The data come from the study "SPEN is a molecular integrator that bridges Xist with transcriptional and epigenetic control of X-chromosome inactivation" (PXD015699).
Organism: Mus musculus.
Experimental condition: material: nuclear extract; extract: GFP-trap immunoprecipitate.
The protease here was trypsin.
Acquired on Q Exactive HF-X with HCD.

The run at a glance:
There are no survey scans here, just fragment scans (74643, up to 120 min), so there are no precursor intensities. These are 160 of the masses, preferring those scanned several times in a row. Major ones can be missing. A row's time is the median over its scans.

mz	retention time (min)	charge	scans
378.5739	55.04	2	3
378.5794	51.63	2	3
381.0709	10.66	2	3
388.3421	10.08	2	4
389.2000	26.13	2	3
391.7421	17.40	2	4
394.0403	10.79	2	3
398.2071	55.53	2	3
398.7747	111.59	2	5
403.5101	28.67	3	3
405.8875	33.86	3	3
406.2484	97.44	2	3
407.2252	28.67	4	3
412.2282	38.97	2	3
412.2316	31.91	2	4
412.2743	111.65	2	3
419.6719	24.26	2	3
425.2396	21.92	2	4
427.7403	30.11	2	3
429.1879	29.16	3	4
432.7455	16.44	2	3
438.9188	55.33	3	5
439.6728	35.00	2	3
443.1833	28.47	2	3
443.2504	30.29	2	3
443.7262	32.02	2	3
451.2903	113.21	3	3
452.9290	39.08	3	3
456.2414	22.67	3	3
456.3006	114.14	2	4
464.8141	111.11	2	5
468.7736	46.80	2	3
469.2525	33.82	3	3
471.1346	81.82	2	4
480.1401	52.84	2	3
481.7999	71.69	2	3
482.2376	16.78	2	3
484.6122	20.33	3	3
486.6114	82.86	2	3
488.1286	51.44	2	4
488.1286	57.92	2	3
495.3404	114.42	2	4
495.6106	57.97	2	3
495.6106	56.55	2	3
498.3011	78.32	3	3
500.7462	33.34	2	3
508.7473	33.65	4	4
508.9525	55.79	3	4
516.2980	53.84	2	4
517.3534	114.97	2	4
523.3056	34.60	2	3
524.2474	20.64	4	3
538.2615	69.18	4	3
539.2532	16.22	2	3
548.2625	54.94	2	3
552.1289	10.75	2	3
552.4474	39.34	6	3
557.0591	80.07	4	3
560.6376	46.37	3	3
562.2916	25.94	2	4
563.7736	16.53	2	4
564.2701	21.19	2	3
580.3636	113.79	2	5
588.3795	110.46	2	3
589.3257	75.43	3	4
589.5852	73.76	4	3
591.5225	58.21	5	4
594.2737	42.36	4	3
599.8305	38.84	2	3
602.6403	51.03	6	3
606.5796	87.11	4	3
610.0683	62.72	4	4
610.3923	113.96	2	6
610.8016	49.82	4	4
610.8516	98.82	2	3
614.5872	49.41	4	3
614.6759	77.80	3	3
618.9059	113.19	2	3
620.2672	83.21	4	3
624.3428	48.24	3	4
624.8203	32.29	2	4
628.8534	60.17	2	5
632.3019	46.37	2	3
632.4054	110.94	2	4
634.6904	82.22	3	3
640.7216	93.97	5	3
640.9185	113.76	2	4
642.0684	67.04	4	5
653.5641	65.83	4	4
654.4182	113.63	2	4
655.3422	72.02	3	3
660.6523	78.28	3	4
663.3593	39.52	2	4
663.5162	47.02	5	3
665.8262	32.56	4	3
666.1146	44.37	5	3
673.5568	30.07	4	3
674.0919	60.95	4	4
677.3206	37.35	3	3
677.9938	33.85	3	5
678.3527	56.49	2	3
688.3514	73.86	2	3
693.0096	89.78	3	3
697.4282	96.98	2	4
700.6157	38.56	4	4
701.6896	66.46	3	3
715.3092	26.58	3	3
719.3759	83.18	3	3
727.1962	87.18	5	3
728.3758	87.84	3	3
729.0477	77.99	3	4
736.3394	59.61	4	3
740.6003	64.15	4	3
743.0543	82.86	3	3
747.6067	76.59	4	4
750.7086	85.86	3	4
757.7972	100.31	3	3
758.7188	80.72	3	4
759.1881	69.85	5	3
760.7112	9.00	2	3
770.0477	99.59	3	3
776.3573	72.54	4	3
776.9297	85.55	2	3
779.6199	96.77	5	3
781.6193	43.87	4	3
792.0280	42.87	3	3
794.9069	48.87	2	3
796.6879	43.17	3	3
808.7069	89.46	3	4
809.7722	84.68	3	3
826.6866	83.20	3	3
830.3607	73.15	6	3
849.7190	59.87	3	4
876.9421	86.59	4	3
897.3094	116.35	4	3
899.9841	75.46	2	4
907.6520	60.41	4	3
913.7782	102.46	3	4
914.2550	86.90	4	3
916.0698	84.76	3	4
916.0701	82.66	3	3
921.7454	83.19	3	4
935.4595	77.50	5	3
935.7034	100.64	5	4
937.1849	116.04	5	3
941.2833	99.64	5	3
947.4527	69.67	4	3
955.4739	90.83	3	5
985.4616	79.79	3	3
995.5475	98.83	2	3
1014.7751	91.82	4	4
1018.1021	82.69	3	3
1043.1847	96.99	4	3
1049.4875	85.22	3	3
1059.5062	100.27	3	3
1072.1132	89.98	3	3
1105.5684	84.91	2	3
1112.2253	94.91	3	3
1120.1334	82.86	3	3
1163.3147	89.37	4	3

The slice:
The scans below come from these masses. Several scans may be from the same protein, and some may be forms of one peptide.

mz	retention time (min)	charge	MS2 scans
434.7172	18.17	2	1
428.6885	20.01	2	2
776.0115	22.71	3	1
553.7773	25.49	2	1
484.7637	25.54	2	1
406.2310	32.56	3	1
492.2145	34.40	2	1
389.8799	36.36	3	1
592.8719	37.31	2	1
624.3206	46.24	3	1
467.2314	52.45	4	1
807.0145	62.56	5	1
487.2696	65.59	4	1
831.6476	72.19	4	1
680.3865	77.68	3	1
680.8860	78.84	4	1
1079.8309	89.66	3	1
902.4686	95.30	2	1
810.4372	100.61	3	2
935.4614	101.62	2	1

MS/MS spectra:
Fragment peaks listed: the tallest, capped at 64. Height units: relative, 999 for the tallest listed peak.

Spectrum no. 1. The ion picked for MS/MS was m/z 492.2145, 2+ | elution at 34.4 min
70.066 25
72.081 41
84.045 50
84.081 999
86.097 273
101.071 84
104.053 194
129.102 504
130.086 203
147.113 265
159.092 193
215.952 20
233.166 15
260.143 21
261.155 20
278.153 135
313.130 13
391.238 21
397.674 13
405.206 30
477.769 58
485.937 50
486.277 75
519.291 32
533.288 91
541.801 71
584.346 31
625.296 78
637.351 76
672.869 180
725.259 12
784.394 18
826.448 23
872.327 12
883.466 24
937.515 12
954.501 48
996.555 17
Explained peaks: {"y1 +K": 147.113, "y2 +N": 261.155, "y4 +GS": 405.206, "y6 +GY": 625.296, "y1-H2O": 129.102, "y1-NH3": 130.086, "y7-NH3²⁺": 397.674, "Imm-K-NH3": 84.081, "Imm-W": 159.092}
Ranking:
* DGWGYGSNK: 99%
Source protein: Scaffold attachment factor B1 (Safb, D3YXK2)

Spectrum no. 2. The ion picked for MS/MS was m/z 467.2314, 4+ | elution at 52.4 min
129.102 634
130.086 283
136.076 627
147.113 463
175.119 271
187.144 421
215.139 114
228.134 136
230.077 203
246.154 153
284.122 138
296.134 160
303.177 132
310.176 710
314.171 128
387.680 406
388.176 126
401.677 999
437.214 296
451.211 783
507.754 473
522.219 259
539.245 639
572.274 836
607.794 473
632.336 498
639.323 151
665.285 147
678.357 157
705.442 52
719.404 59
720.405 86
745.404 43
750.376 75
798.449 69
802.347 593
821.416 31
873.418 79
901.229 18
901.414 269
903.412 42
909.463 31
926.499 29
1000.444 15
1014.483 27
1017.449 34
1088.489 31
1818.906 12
Explained peaks: {"y1 +K": 147.113, "y2 +Y": 310.176, "y4 +ND": 539.245, "b5": 665.285, "b6 +H": 802.347, "b6²⁺": 401.677, "b7 +V": 901.414, "b7²⁺": 451.211, "b8²⁺ +L": 507.754, "b9²⁺ +E": 572.274, "b10²⁺ +A": 607.794, "y1-H2O": 129.102, "y1-NH3": 130.086, "y4-NH3": 522.219, "a7": 873.418, "int. LN": 228.134, "int. ND": 230.077, "int. LEA": 314.171, "Imm-Y": 136.076}
Ranking:
* SERYEHVLEALNDYK: 99%
Source protein: Metal-response element-binding transcription factor 2 (Mtf2, Q02395)

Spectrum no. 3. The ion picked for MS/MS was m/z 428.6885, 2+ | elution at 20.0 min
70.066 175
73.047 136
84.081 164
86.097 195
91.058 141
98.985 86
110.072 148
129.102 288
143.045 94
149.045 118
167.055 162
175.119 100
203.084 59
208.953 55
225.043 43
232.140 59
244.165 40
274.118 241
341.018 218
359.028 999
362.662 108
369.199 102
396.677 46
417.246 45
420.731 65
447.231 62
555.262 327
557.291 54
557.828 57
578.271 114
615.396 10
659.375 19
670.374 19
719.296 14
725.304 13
Explained peaks: {"y1 +R": 175.119, "y2 +G": 232.140, "y3 +H": 369.199, "y5 +GE": 555.262, "y6-NH3²⁺": 362.662, "a2": 274.118, "Imm-H": 110.072}
Ranking:
* DWGEHGR: 95%
Source protein: Scaffold attachment factor B1 (Safb, D3YXK2)

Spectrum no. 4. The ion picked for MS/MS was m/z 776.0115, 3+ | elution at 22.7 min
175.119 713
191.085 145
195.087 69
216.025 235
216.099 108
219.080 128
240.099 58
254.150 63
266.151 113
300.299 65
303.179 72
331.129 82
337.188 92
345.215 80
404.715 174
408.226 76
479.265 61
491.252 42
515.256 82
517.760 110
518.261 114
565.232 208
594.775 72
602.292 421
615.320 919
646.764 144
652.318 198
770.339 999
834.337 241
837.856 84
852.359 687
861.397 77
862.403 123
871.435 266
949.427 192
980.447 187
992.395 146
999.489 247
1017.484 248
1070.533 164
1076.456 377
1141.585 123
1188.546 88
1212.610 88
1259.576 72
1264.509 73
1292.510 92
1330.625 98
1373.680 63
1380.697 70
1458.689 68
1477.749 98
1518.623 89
Explained peaks: {"y1 +R": 175.119, "y5": 515.256, "y6 +H": 652.318, "y7²⁺ +R": 404.715, "y9²⁺ +PE": 517.760, "b2 +SM": 219.080, "b9": 992.395, "b10²⁺ +H": 565.232, "b11 +Y": 1292.510, "b11²⁺": 646.764, "b13 +PE": 1518.623, "b14²⁺ +R": 837.856, "b19²⁺": 1076.456, "y9-NH3": 1017.484, "y17-NH3²⁺": 980.447, "b6-NH3²⁺": 331.129, "a2": 191.085, "p-NH3³⁺": 770.339, "int. HG": 195.087, "y9²⁺ iso1": 518.261}
Ranking:
* SMMGDREGQHYPERHGGPER: 90%
Source protein: Scaffold attachment factor B1 (Safb, D3YXK2)

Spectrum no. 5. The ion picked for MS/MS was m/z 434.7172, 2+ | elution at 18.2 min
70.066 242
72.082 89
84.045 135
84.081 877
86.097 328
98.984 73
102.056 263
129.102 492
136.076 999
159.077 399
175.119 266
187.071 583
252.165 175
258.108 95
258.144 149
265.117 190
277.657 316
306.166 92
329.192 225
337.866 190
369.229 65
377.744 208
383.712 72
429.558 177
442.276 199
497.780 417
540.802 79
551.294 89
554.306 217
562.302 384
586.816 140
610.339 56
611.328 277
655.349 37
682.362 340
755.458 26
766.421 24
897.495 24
Explained peaks: {"y1 +R": 175.119, "y3 +GP": 329.192, "y6 +GAP": 554.306, "y6²⁺": 277.657, "y7 +Q": 682.362, "b2 +GE": 187.071, "a2": 159.077, "Imm-P": 70.066, "Imm-E-H2O": 84.045, "Imm-E": 102.056}
Ranking:
* GEQGAPGPR: 90%
Source protein: a variant or close relative of Collagen alpha-1(I) chain (Col1a1, P11087)

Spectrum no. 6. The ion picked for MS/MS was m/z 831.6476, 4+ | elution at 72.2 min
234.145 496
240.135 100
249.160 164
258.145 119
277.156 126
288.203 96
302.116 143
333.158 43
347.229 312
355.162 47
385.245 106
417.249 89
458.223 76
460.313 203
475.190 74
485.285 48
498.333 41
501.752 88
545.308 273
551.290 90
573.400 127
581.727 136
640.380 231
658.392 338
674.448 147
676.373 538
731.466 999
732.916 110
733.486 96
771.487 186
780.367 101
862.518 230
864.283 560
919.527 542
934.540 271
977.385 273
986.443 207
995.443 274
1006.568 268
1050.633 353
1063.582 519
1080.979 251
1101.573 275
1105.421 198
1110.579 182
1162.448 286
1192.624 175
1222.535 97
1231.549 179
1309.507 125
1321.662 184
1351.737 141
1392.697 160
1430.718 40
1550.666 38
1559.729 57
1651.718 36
Explained peaks: {"y2 +SK": 234.145, "y3 +I": 347.229, "y4 +L": 460.313, "y5 +L": 573.400, "y6 +T": 674.448, "y7 +G": 731.466, "y8 +M": 862.518, "y9 +G": 919.527, "y10 +S": 1006.568, "y11 +G": 1063.582, "b2 +KE": 258.145, "b8": 864.283, "b9 +L": 977.385, "b10 +Q": 1105.421, "b11 +G": 1162.448, "b11²⁺": 581.727, "b12 +F": 1309.507, "b14 +QL": 1550.666, "b15 +T": 1651.718, "b25²⁺": 1231.549, "y23-NH3²⁺": 1101.573, "b2-H2O": 240.135, "b18-NH3²⁺": 986.443, "b25-H2O²⁺": 1222.535, "int. QGF": 333.158, "int. GTLL": 385.245}
Ranking:
* KESE[Dehydrated]SCDCLQGFQLTHSLGGGTGSGMGTLLISK: 25%
* KES[Dehydrated]ESCDCLQGFQLTHSLGGGTGSGMGTLLISK: 20%
* KESES[Dehydrated]CDCLQGFQLTHSLGGGTGSGMGTLLISK: 20%
* KESESCD[Dehydrated]CLQGFQLTHSLGGGTGSGMGTLLISK: 20%
Source protein: Tubulin beta-2A chain (Tubb2a, Q7TMM9) (or a close relative), if the peptide is right

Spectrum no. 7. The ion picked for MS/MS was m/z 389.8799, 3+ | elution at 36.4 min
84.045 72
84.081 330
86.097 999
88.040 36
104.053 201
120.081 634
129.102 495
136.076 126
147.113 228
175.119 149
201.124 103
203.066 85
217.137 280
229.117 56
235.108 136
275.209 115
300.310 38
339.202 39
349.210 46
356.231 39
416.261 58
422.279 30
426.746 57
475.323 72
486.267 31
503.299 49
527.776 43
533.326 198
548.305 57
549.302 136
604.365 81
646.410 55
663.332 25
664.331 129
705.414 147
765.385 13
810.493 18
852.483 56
Explained peaks: {"y1 +K": 147.113, "y2 +K": 275.209, "y4 +SL": 475.323, "y5 +E": 604.365, "y6 +T": 705.414, "y7 +F": 852.483, "y7²⁺": 426.746, "y9²⁺ +SD": 527.776, "b2 +LS": 201.124, "y1-H2O": 129.102, "int. SD": 203.066, "Imm-E-H2O": 84.045, "Imm-K-NH3": 84.081, "Imm-L/I": 86.097, "Imm-D": 88.040, "Imm-F": 120.081}
Ranking:
* LSDFTESLKK: 99%
Source protein: Spastin (Spast, Q9QYY8)
Likely co-fragmented peptide: KNIFLQFKK, charge 3, m/z 389.24; its peaks: b3 356.231, y3 422.279, b4 503.299, y6 810.493

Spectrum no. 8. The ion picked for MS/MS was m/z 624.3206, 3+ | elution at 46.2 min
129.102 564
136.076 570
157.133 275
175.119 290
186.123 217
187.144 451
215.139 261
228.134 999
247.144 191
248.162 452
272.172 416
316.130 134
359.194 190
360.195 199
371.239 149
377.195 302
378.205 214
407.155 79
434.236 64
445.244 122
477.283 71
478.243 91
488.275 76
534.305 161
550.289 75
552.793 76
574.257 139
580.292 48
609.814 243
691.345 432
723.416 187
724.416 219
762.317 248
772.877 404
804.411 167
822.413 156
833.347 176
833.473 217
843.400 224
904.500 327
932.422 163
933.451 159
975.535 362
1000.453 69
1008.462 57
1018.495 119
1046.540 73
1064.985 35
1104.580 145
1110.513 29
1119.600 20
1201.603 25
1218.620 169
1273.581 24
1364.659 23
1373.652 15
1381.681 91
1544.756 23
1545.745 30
Explained peaks: {"y1 +R": 175.119, "y2 +P": 272.172, "y3 +V": 371.239, "y3²⁺": 186.123, "y4 +Y": 534.305, "y8": 904.500, "y9 +A": 975.535, "y9²⁺": 488.275, "y10 +E": 1104.580, "y10²⁺": 552.793, "y11 +N": 1218.620, "y11²⁺": 609.814, "y12 +Y": 1381.681, "y12²⁺": 691.345, "y13 +Y": 1544.756, "y13²⁺": 772.877, "y14²⁺ +V": 822.413, "b2 +IN": 228.134, "y11-NH3": 1201.603, "y12-NH3": 1364.659, "int. YNE": 407.155, "Imm-Y": 136.076}
Ranking:
* INVYYNEAAGNKYVPR: 99%
Source protein: Tubulin beta-2A chain (Tubb2a, Q7TMM9)

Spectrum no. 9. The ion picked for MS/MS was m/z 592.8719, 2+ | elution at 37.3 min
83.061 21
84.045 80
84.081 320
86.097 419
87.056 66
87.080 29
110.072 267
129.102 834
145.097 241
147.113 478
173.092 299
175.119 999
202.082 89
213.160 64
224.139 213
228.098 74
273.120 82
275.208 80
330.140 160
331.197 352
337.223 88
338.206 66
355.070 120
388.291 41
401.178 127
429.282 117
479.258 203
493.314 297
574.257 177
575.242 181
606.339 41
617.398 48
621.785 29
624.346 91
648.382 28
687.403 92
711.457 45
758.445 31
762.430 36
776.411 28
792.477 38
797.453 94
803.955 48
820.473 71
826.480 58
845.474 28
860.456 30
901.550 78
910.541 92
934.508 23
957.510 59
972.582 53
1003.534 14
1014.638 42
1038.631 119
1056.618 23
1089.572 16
Explained peaks: {"y1 +K": 147.113, "y2 +K": 275.208, "y3 +L": 388.291, "y7²⁺": 429.282, "y8 +D": 972.582, "b2 +VI": 213.160, "b7": 797.453, "b8 +L": 910.541, "b9 +K": 1038.631, "y1-H2O": 129.102, "Imm-E-H2O": 84.045, "Imm-K-NH3": 84.081, "Imm-L/I": 86.097}
Ranking:
* VIDLRAELKK: 99%
Source protein: Scaffold attachment factor B1 (Safb, D3YXK2) (or a close relative)
Likely co-fragmented peptide: ATPRPTPVNSATAALPSK, charge 3, m/z 593.66; its peaks: b2 173.092, y3 331.197, b6 624.346, y7 687.403, y8 758.445, b8 820.473, y9 845.474, b9 934.508

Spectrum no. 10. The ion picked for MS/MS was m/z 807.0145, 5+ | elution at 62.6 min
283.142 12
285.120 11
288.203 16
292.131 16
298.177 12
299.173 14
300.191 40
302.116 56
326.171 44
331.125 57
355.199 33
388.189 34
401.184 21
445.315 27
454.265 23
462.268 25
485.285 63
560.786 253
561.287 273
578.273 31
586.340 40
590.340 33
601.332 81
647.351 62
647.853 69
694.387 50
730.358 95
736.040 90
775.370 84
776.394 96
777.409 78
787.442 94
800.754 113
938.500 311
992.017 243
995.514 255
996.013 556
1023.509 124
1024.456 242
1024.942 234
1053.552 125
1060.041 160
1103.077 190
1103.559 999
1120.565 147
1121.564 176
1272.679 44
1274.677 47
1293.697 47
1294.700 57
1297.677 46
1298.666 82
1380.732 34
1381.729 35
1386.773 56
Explained peaks: none made
Ranking: not identified

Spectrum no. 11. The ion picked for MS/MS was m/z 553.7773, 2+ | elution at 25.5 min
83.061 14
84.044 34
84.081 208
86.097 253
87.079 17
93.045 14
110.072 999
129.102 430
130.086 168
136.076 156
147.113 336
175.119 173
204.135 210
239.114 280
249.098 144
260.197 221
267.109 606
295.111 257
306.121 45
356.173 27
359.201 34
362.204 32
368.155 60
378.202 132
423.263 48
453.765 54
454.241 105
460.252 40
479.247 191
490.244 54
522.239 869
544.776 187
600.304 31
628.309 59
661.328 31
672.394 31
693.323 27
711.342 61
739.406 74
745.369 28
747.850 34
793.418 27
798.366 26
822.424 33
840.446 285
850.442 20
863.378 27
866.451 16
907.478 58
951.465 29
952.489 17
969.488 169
Explained peaks: {"y1 +K": 147.113, "y2 +G": 204.135, "y4 +SS": 378.202, "y5 +T": 479.247, "y7 +FI": 739.406, "y8 +T": 840.446, "y9 +E": 969.488, "b2 +HE": 267.109, "b3 +T": 368.155, "b5 +FI": 628.309, "y1-H2O": 129.102, "y1-NH3": 130.086, "b2-H2O": 249.098, "b6-H2O": 711.342, "b6-H2O²⁺": 356.173, "a2": 239.114, "p-H2O²⁺": 544.776, "Imm-E-H2O": 84.044, "Imm-K-NH3": 84.081, "Imm-L/I": 86.097, "Imm-H": 110.072}
Ranking:
* HETFITSSGK: 99%
Source protein: Protein virilizer homolog (Virma, A2AIV2)

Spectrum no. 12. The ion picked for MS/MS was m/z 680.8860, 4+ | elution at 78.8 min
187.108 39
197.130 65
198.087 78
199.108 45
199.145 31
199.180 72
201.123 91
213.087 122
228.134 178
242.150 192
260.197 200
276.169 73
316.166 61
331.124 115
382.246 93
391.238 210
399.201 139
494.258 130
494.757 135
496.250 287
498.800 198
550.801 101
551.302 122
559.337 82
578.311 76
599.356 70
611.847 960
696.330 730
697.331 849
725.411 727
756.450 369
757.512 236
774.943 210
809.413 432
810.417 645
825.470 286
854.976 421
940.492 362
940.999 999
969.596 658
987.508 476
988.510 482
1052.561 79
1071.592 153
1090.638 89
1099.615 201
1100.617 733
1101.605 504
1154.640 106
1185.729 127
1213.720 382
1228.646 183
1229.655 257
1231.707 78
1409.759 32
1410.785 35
Explained peaks: {"y9²⁺": 498.800, "y11²⁺ +PE": 611.847, "y13²⁺ +VQ": 725.411, "y14²⁺ +V": 774.943, "y15²⁺ +T": 825.470, "b3 +GGI": 228.134, "b11": 1071.592, "y21-H2O²⁺": 1100.617, "b12-H2O": 1154.640, "b12-NH3²⁺": 578.311, "int. PAF": 316.166, "int. KPGV": 382.246, "int. PEGPL": 494.258}
Ranking:
* GGIFKPGVPAFTVVQPEGPLAVLRDR: 90%
Source protein: Folylpolyglutamate synthase, mitochondrial (Fpgs, P48760)

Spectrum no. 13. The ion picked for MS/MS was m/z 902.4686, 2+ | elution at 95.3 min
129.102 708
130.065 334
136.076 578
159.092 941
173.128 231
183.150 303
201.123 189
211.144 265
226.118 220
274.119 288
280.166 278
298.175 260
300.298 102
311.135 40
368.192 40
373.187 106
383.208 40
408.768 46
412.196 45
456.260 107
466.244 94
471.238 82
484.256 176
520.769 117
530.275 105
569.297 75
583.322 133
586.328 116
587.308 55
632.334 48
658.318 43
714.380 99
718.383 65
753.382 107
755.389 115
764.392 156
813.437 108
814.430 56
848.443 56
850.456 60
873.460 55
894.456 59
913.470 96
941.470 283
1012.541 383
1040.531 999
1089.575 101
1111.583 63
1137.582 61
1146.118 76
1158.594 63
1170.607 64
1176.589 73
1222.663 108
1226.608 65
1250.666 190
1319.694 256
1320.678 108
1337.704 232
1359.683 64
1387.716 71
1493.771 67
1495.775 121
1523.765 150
Explained peaks: {"y6": 764.392, "b4": 530.275, "b6 +PQ": 755.389, "b7 +W": 941.470, "b7²⁺": 471.238, "b8 +V": 1040.531, "b8²⁺": 520.769, "b9 +P": 1137.582, "b9²⁺": 569.297, "b10 +I": 1250.666, "b11 +S": 1337.704, "b12 +W": 1523.765, "b11-H2O": 1319.694, "b11-NH3": 1320.678, "b12-H2O²⁺": 753.382, "a7": 913.470, "a8": 1012.541, "a12": 1495.775, "int. IS-CO": 173.128, "int. PI-CO": 183.150, "int. IS": 201.123, "int. PI": 211.144, "int. PQ": 226.118, "int. SW": 274.119, "int. PIS-H2O": 280.166, "int. PIS": 298.175, "int. SWV": 373.187, "int. WVP": 383.208, "int. PQW": 412.196, "int. PISW": 484.256, "int. PISWV": 583.322, "Imm-Y": 136.076, "Imm-W": 159.092}
Ranking:
* LRMEPQWVPISWVY: 99%
Source protein: Protein PALS2 (Pals2, Q9JLB0)

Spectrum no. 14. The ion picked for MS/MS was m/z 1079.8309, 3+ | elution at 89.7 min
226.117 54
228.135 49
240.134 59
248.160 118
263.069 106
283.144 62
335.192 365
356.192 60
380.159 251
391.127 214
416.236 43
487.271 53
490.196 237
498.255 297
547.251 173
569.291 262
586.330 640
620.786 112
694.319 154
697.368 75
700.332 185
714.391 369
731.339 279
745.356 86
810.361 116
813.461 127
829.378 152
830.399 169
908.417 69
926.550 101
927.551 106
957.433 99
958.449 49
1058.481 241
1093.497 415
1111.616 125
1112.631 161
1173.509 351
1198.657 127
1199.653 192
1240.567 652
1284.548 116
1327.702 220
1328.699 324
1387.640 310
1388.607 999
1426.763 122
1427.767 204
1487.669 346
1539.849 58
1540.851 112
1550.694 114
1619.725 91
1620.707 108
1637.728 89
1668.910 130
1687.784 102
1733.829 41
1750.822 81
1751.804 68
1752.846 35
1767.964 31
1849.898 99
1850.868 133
Explained peaks: {"y2 +TK": 248.160, "y3 +S": 335.192, "y4 +Y": 498.255, "y5 +A": 569.291, "y6 +M": 700.332, "y7 +E": 829.378, "y8 +Q": 957.433, "y9 +T": 1058.481, "y10 +D": 1173.509, "y12 +SQ": 1388.607, "y13 +V": 1487.669, "y15 +SL": 1687.784, "b4": 416.236, "b5 +A": 487.271, "b7 +EE": 745.356, "b8 +Y": 908.417, "b10 +NA": 1093.497, "b10²⁺": 547.251, "b11 +F": 1240.567, "b11²⁺": 620.786, "b12 +F": 1387.640, "b12²⁺": 694.319, "b13 +Y": 1550.694, "b14 +S": 1637.728, "b15 +L": 1750.822, "y11-NH3": 1284.548, "b14-H2O": 1619.725, "b14-NH3": 1620.707, "b14-H2O²⁺": 810.361, "int. TQEM": 490.196}
Ranking:
* KGMVAEEYNAFFYSLVSQDTQEMAYSTK: 99%
Source protein: General transcription and DNA repair factor IIH helicase/translocase subunit XPB (Ercc3, P49135)

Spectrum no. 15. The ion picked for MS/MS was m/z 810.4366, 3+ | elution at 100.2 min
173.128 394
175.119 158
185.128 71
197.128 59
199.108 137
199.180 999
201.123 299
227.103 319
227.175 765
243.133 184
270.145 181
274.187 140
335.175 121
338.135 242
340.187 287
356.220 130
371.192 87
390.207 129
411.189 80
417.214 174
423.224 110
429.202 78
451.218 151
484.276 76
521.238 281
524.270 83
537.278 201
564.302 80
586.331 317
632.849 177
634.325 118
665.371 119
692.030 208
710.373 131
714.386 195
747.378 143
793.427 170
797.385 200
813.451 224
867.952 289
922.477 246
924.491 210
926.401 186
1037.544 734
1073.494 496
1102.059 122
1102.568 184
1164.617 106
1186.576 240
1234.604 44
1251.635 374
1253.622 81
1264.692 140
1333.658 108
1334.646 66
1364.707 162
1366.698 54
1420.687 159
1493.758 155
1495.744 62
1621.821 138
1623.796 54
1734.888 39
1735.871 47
Explained peaks: {"y1 +R": 175.119, "y3 +NT": 390.207, "y4 +F": 537.278, "y5 +K": 665.371, "y6 +Q": 793.427, "y7 +E": 922.477, "y9 +EI": 1164.617, "y10 +S": 1251.635, "y11 +I": 1364.707, "y12 +E": 1493.758, "y12²⁺": 747.378, "y13 +Q": 1621.821, "y14 +L": 1734.888, "y14²⁺": 867.952, "y15²⁺ +L": 924.491, "y17²⁺ +PE": 1037.544, "y17³⁺": 692.030, "y18²⁺ +E": 1102.059, "b2 +LL": 227.175, "b3 +E": 356.220, "y10-NH3": 1234.604, "b5-H2O": 564.302, "a2": 199.180, "int. IS-CO": 173.128, "int. EP-CO": 199.108, "int. IS": 201.123, "int. EP": 227.103, "int. LE": 243.133, "int. LEP": 340.187, "int. LQE": 371.192, "int. ELLQ": 484.276, "int. PELLQE": 710.373, "y18²⁺ iso1": 1102.568}
Ranking:
* LLEPELLQEISEIEQKFNTR: 99%
Source protein: E3 ubiquitin-protein ligase DTX3L (Dtx3l, Q3UIR3)

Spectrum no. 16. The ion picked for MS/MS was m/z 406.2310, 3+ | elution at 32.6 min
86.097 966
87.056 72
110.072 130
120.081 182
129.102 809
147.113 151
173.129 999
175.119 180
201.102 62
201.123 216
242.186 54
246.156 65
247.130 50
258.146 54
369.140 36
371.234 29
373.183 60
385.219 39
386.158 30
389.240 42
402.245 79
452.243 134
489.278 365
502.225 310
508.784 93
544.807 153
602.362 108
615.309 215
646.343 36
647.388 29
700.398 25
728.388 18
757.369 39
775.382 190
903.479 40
Explained peaks: {"y1 +K": 147.113, "y3 +LE": 389.240, "y5 +EQ": 646.343, "y6 +E": 775.382, "y7 +K": 903.479, "y7²⁺": 452.243, "y8²⁺ +L": 508.784, "b2 +SL": 201.123, "y1-H2O": 129.102, "y2-H2O": 258.146, "y6-H2O": 757.369, "a2": 173.129, "int. LK": 242.186, "Imm-L/I": 86.097}
Ranking:
* SLLKEEQLEK: 99%
Source protein: Protein PIMREG (Pimreg, Q8BFY7)

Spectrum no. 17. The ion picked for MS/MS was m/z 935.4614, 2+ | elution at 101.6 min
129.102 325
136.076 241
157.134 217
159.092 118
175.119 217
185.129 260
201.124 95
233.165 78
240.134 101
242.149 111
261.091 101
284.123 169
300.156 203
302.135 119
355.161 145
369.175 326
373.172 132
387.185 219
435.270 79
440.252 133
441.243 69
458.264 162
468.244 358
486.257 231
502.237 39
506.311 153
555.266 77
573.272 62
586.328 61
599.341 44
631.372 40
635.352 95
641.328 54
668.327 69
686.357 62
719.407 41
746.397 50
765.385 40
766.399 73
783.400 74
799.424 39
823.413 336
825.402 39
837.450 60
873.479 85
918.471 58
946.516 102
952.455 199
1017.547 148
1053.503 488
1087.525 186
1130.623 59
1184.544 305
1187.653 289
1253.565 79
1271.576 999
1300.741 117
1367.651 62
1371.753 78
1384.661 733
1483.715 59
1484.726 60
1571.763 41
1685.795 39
Explained peaks: {"y1 +R": 175.119, "y3 +FL": 435.270, "y4 +A": 506.311, "y5 +E": 635.352, "y6 +M": 766.399, "y7 +G": 823.413, "y8 +E": 952.455, "y9 +T": 1053.503, "y10 +M": 1184.544, "y11 +S": 1271.576, "y12 +I": 1384.661, "y13 +V": 1483.715, "y15 +DS": 1685.795, "b2 +AL": 185.129, "b3 +D": 300.156, "b4 +S": 387.185, "b5 +V": 486.257, "b6 +I": 599.341, "y11-H2O": 1253.565, "b4-H2O": 369.175, "b5-H2O": 468.244, "a2": 157.134, "a5": 458.264, "int. IS": 201.124, "int. ME": 261.091, "int. DSV-H2O": 284.123, "int. DSV": 302.135, "y13 iso1": 1484.726}
Ranking:
* ALDSVISMTEGMEAFLR: 99%
Source protein: Protein virilizer homolog (Virma, A2AIV2)

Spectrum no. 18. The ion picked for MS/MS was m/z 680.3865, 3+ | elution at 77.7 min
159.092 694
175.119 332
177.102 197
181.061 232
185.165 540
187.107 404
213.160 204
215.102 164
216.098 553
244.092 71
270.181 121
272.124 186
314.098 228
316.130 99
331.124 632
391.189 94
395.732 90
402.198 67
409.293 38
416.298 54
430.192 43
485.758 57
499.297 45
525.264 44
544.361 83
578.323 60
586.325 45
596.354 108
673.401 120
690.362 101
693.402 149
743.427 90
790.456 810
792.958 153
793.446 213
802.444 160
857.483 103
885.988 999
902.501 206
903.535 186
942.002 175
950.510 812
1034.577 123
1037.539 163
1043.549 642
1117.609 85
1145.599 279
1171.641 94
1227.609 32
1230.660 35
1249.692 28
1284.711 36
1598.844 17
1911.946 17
Explained peaks: {"y1 +R": 175.119, "y4 +PVQ": 499.297, "y5 +P": 596.354, "y6 +P": 693.402, "y7 +P": 790.456, "y7²⁺": 395.732, "y8 +L": 903.535, "y9 +M": 1034.577, "y10 +H": 1171.641, "y10²⁺": 586.325, "y11 +I": 1284.711, "b2 +LV": 213.160, "b3 +G": 270.181, "b12": 1249.692, "a2": 185.165}
Ranking:
* LVGLDGTVIHMLPPPPVQR: 99%
Source protein: Inactive tyrosine-protein kinase PEAK1 (Peak1, Q69Z38)
Likely co-fragmented peptide: SQDVGFWEGEVVRELSVEEQIKR, charge 4, m/z 680.60; its peaks: b2 216.098, b3 331.124, y3 416.298, b4 430.192, y5 673.401, y6 802.444, y10 1230.660

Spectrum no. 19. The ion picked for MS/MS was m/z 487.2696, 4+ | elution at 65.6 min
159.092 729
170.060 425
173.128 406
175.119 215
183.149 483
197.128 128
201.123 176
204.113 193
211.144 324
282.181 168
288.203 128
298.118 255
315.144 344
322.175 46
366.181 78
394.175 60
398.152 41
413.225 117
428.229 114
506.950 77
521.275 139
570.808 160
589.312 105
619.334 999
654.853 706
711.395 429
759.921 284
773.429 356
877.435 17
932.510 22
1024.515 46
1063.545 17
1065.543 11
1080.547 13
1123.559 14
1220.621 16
Explained peaks: {"y1 +R": 175.119, "y8²⁺": 521.275, "y9²⁺ +V": 570.808, "y10²⁺ +P": 619.334, "y10³⁺": 413.225, "y11²⁺ +A": 654.853, "y12²⁺ +L": 711.395, "y13²⁺ +P": 759.921, "y13³⁺": 506.950, "b2 +WQ": 315.144, "b3 +L": 428.229, "y8-NH3": 1024.515, "b2-NH3": 298.118, "int. LP-CO": 183.149, "int. PV": 197.128, "int. LP": 211.144, "int. PLA": 282.181, "Imm-W": 159.092}
Ranking:
* WQLPLAPVFRPTPHMR: 99%
Source protein: Folylpolyglutamate synthase, mitochondrial (Fpgs, P48760)

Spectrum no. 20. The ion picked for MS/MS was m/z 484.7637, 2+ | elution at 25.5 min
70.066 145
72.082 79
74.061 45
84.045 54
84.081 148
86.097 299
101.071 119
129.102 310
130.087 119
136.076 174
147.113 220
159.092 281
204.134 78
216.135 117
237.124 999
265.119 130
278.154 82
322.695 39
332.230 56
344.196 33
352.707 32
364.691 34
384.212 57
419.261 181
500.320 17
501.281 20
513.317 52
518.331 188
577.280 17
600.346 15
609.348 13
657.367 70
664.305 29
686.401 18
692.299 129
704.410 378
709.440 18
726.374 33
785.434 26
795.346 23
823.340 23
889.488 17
Explained peaks: {"y1 +K": 147.113, "y2 +G": 204.134, "y3 +K": 332.230, "y4 +S": 419.261, "y5 +V": 518.331, "y6 +W": 704.410, "y6²⁺": 352.707, "b2 +TY": 265.119, "y1-H2O": 129.102, "y1-NH3": 130.087, "y5-H2O": 500.320, "y6-H2O": 686.401, "y6-NH3²⁺": 344.196, "a1": 74.061, "a2": 237.124, "int. SK": 216.135, "int. WVSK": 501.281, "Imm-V": 72.082, "Imm-K-NH3": 84.081, "Imm-Y": 136.076, "Imm-W": 159.092}
Ranking:
* TYWVSKGK: 99%
Source protein: Phenylalanine--tRNA ligase alpha subunit (Farsa, Q8C0C7)

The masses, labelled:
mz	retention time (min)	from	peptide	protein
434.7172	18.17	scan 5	GEQGAPGPR	a variant or close relative of Col1a1
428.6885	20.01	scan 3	DWGEHGR	Safb
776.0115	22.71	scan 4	SMMGDREGQHYPERHGGPER	Safb
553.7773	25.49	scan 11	HETFITSSGK	Virma
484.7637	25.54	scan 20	TYWVSKGK	Farsa
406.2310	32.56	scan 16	SLLKEEQLEK	Pimreg
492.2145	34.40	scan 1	DGWGYGSNK	Safb
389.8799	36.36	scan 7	LSDFTESLKK	Spast
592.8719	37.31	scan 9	VIDLRAELKK	Safb (or a close relative)
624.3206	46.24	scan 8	INVYYNEAAGNKYVPR	Tubb2a
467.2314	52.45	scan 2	SERYEHVLEALNDYK	Mtf2
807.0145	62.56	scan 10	unlabelled	-
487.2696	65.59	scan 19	WQLPLAPVFRPTPHMR	Fpgs
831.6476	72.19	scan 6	KESE[Dehydrated]SCDCLQGFQLTHSLGGGTGSGMGTLLISK (only a guess)	Tubb2a (or a close relative), if the peptide is right
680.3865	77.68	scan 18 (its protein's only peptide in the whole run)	LVGLDGTVIHMLPPPPVQR	Peak1 (rests on one peptide)
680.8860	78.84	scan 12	GGIFKPGVPAFTVVQPEGPLAVLRDR	Fpgs
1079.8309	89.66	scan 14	KGMVAEEYNAFFYSLVSQDTQEMAYSTK	Ercc3
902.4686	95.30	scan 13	LRMEPQWVPISWVY	Pals2
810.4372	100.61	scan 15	LLEPELLQEISEIEQKFNTR	Dtx3l
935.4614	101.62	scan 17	ALDSVISMTEGMEAFLR	Virma

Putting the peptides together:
- Scans 1, 3, 4 and 9: 4 peptides of Scaffold attachment factor B1 (Safb, D3YXK2). These scans cover residues 36-45, 792-811, 818-826 and 841-847 of its 937 residues. 1 of the peptides could also come from a close relative.
- Scans 11 and 17: 2 peptides of Protein virilizer homolog (Virma, A2AIV2). These scans cover residues 506-522 and 1595-1604 of its 1811 residues.
- Scans 12 and 19: 2 peptides of Folylpolyglutamate synthase, mitochondrial (Fpgs, P48760). These scans cover residues 244-269 and 337-352 of its 587 residues.